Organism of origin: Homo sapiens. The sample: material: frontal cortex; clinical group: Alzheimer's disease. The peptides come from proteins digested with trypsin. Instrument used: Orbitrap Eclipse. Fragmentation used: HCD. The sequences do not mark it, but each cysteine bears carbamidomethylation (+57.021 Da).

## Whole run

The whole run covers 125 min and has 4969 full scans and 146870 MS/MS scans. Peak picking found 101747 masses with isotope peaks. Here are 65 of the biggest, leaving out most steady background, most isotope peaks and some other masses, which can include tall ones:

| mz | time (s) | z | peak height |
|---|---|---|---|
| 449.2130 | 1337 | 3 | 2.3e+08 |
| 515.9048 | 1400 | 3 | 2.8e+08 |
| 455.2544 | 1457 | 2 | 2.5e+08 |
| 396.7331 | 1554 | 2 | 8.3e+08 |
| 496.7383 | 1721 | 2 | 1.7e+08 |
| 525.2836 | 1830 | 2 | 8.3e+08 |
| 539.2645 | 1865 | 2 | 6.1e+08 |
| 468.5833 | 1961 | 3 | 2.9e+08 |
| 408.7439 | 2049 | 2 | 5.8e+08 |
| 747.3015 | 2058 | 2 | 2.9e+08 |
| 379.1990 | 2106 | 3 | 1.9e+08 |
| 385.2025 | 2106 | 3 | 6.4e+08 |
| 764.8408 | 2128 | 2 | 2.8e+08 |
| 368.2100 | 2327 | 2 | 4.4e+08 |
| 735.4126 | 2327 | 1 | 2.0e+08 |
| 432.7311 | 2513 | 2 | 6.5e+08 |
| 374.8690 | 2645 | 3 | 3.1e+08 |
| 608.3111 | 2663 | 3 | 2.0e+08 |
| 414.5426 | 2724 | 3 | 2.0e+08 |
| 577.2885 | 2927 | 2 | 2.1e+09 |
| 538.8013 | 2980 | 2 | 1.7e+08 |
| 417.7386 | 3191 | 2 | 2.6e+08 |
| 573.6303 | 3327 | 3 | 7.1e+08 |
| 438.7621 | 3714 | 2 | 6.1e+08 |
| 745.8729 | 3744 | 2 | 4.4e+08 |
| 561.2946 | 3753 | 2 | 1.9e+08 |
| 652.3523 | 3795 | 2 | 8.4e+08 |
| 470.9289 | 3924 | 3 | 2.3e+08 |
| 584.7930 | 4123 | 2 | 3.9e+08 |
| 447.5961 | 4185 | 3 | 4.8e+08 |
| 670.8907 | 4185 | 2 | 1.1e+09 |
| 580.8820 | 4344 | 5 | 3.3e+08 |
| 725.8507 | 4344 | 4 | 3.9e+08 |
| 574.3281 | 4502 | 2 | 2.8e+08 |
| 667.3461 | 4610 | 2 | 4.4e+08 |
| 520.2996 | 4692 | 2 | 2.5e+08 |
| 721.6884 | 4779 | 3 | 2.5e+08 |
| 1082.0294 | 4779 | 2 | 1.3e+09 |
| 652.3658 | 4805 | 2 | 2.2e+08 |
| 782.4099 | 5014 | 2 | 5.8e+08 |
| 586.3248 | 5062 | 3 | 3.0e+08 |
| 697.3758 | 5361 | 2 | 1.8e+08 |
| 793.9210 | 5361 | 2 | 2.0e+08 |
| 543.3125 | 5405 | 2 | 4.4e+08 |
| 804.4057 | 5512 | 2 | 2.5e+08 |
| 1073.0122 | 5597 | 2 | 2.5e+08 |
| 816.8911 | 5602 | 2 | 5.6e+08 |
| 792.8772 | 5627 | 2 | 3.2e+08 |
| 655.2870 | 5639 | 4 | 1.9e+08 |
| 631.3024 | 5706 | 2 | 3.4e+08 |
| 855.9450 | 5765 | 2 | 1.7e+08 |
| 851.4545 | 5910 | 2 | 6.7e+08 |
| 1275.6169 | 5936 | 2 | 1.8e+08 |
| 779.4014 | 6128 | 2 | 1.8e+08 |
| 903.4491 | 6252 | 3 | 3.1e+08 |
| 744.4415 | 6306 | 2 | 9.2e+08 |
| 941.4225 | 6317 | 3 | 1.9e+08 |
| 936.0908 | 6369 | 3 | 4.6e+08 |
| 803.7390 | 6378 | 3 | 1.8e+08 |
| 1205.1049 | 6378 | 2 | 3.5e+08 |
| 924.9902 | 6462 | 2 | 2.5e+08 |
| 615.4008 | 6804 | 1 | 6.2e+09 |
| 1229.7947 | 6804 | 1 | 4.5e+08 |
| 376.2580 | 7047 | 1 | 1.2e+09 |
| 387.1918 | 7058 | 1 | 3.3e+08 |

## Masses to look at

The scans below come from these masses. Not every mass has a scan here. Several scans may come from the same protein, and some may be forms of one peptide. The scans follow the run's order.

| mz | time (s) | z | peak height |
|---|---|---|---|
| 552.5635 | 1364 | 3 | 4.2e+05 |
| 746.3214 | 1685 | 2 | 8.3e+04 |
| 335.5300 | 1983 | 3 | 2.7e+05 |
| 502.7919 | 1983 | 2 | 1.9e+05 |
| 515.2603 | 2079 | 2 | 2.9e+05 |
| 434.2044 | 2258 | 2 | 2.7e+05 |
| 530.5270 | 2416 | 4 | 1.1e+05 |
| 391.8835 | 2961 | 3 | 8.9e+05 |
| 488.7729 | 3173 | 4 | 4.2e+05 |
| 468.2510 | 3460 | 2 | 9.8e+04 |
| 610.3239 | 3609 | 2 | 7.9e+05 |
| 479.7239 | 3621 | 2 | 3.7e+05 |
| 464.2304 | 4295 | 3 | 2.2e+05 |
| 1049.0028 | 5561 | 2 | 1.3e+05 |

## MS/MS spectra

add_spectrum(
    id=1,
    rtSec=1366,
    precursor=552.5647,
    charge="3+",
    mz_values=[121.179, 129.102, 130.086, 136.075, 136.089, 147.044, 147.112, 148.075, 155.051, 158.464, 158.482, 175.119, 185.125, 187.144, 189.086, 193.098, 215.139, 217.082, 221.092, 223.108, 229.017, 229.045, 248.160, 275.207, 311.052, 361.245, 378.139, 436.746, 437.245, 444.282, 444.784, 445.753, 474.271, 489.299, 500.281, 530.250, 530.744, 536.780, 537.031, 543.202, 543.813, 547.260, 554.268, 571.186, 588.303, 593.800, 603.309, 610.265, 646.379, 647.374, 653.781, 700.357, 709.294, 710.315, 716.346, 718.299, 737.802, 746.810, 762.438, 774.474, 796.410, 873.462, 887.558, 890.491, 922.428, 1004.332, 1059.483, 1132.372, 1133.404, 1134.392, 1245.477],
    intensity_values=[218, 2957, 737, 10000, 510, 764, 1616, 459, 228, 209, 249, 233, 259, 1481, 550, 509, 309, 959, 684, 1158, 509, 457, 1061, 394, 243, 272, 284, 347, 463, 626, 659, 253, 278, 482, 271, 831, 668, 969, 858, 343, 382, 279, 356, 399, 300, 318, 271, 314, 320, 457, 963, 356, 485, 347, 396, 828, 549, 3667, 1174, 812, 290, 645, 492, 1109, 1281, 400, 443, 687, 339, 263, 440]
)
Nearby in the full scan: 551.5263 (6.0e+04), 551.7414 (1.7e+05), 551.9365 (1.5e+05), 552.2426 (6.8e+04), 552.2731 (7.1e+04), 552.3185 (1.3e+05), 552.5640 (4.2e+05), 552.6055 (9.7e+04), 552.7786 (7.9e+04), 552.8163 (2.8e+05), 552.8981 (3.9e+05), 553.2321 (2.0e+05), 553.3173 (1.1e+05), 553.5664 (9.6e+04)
Candidate peptides:
1. YGESCHGCSEQITK: almost certain
Peaks accounted for: 129.102: y1-H2O, 130.086: y1-NH3, 136.075: imm Y, 147.112: y1, 187.144: IT-CO internal, 189.086: ES-CO internal, 193.098: a2, 215.139: IT internal, 217.082: ES internal, 221.092: b2, 248.160: y2, 361.245: y3, 489.299: y4, 530.250: y9++, 610.265: y10++, 653.781: y11++, 709.294: y12-H2O++, 718.299: y12++, 737.802: y13-H2O++, 746.810: y13++, 922.428: y8, 1059.483: y9

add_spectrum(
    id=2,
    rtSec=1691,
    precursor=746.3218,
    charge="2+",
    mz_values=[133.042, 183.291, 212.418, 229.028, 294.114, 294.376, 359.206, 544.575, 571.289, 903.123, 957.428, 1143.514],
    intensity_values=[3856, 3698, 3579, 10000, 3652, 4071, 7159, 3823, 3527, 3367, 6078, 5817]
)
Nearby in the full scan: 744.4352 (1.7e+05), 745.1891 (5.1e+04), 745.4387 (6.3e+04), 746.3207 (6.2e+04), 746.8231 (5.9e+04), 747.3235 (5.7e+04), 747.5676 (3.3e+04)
Candidate peptides:
1. STCSVEQEPDPSR: highly likely
Peaks accounted for: 133.042: imm C(cam), 359.206: y3, 571.289: y5, 957.428: y8, 1143.514: y10

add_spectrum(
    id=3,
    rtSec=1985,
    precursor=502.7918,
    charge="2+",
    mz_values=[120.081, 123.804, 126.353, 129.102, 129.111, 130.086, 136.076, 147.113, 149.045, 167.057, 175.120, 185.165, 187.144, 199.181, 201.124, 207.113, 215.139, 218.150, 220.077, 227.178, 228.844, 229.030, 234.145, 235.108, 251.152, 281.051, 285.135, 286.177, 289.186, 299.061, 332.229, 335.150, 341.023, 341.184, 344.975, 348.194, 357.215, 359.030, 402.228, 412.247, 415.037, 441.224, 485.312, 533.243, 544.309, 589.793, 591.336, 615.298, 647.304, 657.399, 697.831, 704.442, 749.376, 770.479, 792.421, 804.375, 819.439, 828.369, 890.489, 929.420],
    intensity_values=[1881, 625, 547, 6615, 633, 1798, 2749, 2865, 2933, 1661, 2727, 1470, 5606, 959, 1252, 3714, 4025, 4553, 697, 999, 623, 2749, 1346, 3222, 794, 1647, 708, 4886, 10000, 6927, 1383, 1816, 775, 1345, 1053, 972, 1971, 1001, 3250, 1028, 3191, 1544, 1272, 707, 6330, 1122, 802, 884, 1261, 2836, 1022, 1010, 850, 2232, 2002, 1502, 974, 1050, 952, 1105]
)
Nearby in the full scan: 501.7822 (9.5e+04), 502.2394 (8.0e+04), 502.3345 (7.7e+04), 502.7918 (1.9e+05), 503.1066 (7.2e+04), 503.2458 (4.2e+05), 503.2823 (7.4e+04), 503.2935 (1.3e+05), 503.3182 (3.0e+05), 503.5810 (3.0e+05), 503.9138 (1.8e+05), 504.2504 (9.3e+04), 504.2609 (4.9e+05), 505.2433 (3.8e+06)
Candidate peptides:
1. AYLLPDKGK: almost certain
Peaks accounted for: 129.102: y1-H2O, 130.086: y1-NH3, 136.076: imm Y, 147.113: y1, 207.113: a2, 235.108: b2, 332.229: y3, 341.184: PDK internal, 348.194: b3, 544.309: y5, 657.399: y6, 770.479: y7

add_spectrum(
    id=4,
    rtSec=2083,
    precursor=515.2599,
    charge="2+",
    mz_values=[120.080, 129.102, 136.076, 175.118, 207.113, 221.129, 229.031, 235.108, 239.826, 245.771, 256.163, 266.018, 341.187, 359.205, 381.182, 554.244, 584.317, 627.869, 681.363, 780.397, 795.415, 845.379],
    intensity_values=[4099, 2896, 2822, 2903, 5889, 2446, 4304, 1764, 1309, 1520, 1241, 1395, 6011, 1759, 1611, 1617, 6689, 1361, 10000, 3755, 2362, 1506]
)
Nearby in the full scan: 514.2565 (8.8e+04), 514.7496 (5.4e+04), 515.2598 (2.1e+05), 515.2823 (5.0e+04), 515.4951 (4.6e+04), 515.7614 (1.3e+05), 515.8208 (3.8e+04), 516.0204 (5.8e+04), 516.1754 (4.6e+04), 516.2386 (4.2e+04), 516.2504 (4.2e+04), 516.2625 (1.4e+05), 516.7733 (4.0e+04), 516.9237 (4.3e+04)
Candidate peptides:
1. SFNPPQPSR: almost certain
Peaks accounted for: 120.080: imm F, 175.118: y1, 207.113: a2, 235.108: b2, 341.187: y6++, 359.205: y3, 584.317: y5, 681.363: y6, 795.415: y7

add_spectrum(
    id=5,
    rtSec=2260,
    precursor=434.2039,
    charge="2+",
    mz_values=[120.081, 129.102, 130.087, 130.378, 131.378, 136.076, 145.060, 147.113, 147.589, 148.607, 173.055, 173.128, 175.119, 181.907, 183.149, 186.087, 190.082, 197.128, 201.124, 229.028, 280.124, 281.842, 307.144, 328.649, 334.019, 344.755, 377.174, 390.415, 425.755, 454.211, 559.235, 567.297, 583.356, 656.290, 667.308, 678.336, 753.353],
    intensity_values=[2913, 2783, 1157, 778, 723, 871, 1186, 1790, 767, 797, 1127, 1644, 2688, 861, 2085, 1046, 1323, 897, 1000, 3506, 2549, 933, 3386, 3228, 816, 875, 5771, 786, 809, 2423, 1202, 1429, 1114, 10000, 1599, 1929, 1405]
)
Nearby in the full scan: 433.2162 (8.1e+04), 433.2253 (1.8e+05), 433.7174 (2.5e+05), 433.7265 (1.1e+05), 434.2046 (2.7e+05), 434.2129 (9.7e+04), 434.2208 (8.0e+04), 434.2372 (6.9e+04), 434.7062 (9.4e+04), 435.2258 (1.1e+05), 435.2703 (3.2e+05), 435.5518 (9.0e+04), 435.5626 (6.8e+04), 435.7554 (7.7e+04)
Candidate peptides:
1. DGQLFCK: almost certain
Peaks accounted for: 120.081: imm F, 129.102: y1-H2O, 130.087: y1-NH3, 145.060: a2, 147.113: y1, 173.055: b2, 307.144: y2, 454.211: y3, 567.297: y4, 678.336: y5-NH3

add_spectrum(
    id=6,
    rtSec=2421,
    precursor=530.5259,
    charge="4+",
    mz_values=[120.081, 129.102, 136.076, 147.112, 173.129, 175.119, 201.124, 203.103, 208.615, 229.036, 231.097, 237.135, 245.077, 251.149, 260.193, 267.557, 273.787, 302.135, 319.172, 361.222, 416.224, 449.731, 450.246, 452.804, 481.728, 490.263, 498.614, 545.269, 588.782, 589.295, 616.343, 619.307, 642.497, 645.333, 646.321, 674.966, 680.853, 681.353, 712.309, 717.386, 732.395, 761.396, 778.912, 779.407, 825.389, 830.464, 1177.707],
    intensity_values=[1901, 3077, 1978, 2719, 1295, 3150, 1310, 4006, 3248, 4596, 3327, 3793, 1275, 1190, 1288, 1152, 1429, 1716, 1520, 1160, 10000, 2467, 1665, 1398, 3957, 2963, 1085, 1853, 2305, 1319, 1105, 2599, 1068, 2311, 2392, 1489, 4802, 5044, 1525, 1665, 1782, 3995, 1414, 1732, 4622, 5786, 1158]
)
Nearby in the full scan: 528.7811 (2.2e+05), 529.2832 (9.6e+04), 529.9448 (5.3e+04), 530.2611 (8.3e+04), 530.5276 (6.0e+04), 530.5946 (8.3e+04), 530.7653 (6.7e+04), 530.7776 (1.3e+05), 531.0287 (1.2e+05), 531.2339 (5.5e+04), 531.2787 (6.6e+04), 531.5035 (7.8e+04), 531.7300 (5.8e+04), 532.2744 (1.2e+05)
Candidate peptides:
1. VTSTGPHRPQDLALTEPSGR: highly likely
Peaks accounted for: 173.129: a2, 175.119: y1, 201.124: b2, 208.615: y4++, 319.172: y3, 416.224: y4, 545.269: y5, 645.333: b12++, 646.321: y6, 680.853: b13++, 681.353: b13++ isotope, 778.912: b15-H2O++, 779.407: b15-NH3++

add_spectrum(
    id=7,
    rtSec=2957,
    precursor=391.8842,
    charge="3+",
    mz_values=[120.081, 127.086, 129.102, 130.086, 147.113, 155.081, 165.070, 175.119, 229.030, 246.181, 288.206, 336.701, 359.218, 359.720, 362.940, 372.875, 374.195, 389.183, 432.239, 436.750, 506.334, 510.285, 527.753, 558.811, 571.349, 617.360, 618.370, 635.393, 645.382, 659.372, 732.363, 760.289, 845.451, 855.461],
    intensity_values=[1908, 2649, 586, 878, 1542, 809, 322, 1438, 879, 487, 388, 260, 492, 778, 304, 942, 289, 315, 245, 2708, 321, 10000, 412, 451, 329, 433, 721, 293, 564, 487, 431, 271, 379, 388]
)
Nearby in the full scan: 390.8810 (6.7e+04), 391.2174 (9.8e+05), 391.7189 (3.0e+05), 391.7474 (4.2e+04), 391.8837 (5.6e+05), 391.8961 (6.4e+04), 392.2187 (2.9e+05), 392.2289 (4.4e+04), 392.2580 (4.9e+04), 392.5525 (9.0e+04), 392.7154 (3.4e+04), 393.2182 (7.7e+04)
Candidate peptides:
1. GPFGREELLR: almost certain
Peaks accounted for: 120.081: imm F, 127.086: a2, 155.081: b2, 175.119: y1, 288.206: y2, 372.875: y9+++, 436.750: y7++, 510.285: y8++, 558.811: y9++, 659.372: y5, 855.461: y7-NH3

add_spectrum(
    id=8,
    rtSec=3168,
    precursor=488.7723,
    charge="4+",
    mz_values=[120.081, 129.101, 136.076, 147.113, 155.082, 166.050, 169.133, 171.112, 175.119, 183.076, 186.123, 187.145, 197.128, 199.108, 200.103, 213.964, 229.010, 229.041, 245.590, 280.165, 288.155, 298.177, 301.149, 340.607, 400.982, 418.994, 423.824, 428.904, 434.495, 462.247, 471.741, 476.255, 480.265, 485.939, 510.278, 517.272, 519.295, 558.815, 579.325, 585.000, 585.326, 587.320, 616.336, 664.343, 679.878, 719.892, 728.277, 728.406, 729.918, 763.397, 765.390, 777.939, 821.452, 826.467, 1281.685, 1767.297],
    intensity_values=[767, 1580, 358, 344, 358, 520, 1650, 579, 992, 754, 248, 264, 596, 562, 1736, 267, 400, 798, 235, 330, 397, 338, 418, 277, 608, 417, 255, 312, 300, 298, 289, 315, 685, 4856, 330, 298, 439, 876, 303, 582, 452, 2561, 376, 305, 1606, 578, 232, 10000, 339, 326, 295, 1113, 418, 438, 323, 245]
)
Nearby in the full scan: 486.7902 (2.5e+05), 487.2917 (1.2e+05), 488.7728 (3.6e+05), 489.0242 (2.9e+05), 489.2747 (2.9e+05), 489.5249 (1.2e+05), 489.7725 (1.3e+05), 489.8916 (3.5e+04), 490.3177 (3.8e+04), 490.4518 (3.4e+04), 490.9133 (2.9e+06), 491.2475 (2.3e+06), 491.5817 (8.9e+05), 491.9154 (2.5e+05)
Against scan 7, this peptide measures about 778.43 Da heavier. Recurring here: scan 7's y1, y8++ and y9++.
Candidate peptides:
1. AQTPVPGKGPFGREELLR: almost certain
Peaks accounted for: 120.081: imm F, 155.082: PG internal, 169.133: PV-CO internal, 171.112: TP-CO internal, 175.119: y1, 183.076: b2-NH3, 186.123: GK internal, 197.128: PV internal, 199.108: TP internal, 200.103: b2, 280.165: TPV-H2O internal, 298.177: TPV internal, 301.149: b3, 485.939: y13+++, 510.278: y8++, 558.815: y9++, 585.000: y16+++, 587.320: y10++, 679.878: y12++, 719.892: y13-NH3++, 728.406: y13++, 777.939: y14++, 826.467: y15++

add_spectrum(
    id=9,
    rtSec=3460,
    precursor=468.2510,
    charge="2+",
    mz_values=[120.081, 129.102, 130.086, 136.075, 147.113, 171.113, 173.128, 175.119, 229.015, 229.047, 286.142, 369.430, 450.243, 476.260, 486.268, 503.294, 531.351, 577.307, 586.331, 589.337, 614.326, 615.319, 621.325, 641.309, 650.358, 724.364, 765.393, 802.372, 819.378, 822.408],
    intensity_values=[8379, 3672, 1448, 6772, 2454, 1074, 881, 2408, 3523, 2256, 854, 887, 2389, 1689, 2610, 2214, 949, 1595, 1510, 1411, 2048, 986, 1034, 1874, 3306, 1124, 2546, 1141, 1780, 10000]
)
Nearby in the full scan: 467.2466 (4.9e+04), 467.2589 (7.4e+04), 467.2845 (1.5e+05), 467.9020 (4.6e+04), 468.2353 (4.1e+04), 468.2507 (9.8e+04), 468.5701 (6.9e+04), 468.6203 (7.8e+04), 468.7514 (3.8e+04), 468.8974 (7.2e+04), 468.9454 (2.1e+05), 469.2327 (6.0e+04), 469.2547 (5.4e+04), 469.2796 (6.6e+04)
Candidate peptides:
1. IGDSLFGAR: almost certain
Peaks accounted for: 120.081: imm F, 171.113: b2, 175.119: y1, 286.142: b3, 450.243: y4, 615.319: b6-H2O, 650.358: y6, 765.393: y7, 822.408: y8

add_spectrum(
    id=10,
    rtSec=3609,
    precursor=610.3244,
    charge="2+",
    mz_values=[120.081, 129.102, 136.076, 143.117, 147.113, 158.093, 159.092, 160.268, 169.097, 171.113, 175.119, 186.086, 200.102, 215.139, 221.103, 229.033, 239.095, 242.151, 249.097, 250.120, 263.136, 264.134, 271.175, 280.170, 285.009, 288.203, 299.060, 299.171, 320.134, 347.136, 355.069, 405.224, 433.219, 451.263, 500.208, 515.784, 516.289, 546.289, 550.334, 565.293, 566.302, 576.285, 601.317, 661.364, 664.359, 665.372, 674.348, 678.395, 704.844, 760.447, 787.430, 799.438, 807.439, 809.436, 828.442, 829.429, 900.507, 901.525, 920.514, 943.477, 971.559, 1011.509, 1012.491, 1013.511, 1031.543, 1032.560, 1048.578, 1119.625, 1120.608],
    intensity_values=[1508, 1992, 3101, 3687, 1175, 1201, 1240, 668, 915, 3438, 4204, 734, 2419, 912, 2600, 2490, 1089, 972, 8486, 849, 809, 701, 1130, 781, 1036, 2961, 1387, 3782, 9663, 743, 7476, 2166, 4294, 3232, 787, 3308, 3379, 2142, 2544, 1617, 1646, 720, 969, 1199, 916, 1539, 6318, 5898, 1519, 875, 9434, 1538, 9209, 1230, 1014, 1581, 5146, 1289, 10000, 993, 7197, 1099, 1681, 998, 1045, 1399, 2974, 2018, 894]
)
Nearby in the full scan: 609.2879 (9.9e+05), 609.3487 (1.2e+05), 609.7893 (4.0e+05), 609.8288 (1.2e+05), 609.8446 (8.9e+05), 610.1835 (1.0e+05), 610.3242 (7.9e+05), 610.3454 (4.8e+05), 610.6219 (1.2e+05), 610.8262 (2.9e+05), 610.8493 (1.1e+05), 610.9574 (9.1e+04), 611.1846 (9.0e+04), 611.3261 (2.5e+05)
Candidate peptides:
1. (-17.03)-QHALLQEELR: almost certain
Peaks accounted for: 158.093: y1-NH3, 175.119: y1, 221.103: a2, 249.097: b2, 271.175: y2-NH3, 288.203: y2, 320.134: b3, 405.224: a4, 433.219: b4, 546.289: y4, 601.317: precursor-H2O++, 674.348: y5, 787.430: y6, 900.507: y7, 971.559: y8

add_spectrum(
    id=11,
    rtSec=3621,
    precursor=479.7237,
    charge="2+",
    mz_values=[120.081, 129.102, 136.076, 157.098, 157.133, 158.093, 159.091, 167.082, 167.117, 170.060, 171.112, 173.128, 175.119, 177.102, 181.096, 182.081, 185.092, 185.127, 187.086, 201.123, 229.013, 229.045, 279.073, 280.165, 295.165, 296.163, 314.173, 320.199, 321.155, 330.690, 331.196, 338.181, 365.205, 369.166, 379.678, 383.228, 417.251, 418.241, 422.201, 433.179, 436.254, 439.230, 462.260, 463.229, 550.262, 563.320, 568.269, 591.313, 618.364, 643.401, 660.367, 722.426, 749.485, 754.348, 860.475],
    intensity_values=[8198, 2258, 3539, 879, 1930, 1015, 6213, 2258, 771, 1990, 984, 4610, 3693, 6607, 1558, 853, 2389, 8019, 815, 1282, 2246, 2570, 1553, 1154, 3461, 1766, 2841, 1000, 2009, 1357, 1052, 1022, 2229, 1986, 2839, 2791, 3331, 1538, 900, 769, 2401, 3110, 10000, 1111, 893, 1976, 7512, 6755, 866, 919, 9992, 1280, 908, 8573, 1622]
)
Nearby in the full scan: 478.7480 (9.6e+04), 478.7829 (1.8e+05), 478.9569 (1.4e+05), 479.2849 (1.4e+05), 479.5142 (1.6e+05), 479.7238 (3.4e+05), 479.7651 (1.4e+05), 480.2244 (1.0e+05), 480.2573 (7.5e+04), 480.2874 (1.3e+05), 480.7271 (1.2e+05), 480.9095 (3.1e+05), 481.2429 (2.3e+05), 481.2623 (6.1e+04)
Candidate peptides:
1. GFWETYR: almost certain
Peaks accounted for: 120.081: imm F, 136.076: imm Y, 158.093: y1-NH3, 159.091: imm W, 175.119: y1, 177.102: a2, 187.086: b2-H2O, 321.155: y2-NH3, 338.181: y2, 369.166: y5-NH3++, 422.201: y3-NH3, 439.230: y3, 550.262: y4-H2O, 568.269: y4, 754.348: y5

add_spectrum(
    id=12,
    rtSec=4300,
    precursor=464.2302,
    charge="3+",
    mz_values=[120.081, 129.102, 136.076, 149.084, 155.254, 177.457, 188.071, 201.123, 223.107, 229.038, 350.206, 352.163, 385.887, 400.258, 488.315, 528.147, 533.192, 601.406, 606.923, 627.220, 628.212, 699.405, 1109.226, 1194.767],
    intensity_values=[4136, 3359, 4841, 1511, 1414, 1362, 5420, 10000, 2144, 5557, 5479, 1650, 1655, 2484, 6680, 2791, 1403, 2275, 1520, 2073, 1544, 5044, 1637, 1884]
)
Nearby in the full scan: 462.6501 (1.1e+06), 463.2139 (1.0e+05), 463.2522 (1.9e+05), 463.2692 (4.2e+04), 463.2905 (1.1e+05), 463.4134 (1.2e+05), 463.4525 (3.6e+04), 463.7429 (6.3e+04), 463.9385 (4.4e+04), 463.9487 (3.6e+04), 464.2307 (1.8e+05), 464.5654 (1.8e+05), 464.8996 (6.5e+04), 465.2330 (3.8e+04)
Candidate peptides:
1. DCHDVYISLIR: highly likely
Peaks accounted for: 136.076: imm Y, 352.163: HDV internal, 488.315: y4, 528.147: b4, 601.406: y5, 627.220: b5

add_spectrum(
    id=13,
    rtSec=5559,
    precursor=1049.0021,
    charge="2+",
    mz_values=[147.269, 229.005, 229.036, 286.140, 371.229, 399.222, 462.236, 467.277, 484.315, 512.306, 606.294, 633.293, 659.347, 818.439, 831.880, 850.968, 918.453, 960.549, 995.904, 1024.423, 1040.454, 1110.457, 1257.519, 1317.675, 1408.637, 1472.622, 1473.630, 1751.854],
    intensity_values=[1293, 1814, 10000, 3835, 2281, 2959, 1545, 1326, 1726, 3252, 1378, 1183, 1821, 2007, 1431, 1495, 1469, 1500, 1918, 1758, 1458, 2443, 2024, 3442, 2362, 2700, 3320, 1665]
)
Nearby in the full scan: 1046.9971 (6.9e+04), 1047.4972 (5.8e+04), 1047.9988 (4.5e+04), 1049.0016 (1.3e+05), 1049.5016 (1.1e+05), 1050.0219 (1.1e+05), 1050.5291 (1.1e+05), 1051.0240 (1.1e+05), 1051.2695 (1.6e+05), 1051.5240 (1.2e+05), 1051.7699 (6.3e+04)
Candidate peptides:
1. LGDLLISQFSGPSAEQM(+15.99)CK: highly likely
Peaks accounted for: 286.140: b3, 371.229: a4, 399.222: b4, 484.315: a5, 512.306: b5, 1110.457: y10, 1257.519: y11, 1472.622: y13, 1473.630: y13 isotope

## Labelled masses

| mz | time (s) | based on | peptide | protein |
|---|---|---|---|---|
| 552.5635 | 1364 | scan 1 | YGESCHGCSEQITK | LIMK1 |
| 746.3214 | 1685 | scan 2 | STCSVEQEPDPSR | GPRASP1 |
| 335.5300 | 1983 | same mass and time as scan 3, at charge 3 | AYLLPDKGK | SYTL2 |
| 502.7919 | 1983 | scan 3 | AYLLPDKGK | SYTL2 |
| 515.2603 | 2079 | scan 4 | SFNPPQPSR | ARHGEF2 |
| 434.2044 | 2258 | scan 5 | DGQLFCK | LIMK1 |
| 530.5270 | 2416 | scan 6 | VTSTGPHRPQDLALTEPSGR | ITPKB |
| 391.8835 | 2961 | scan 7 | GPFGREELLR | ARHGEF2 |
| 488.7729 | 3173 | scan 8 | AQTPVPGKGPFGREELLR | ARHGEF2 |
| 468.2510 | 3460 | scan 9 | IGDSLFGAR | GPRASP1 |
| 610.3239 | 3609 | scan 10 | (-17.03)-QHALLQEELR | ARHGEF2 |
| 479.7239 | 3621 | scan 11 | GFWETYR | LIMK1 |
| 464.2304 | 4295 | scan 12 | DCHDVYISLIR | MTMR7 |
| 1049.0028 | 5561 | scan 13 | LGDLLISQFSGPSAEQM(+15.99)CK | ARHGEF2 |

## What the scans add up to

- Scans 1, 5 and 11: 3 peptides of LIM domain kinase 1 (LIMK1, P53667). These scans cover residues 67-73, 80-93 and 627-633 of its 647 residues.
- Scans 2 and 9: 2 peptides of G-protein coupled receptor-associated sorting protein 1 (GPRASP1, Q5JY77). These scans cover residues 464-472 and 1028-1040 of its 1395 residues.
- Scans 4, 7, 8, 10 and 13: 5 peptides of Rho guanine nucleotide exchange factor 2 (ARHGEF2, Q92974). These scans cover residues 318-336, 453-470, 810-819 and 896-904 of its 986 residues.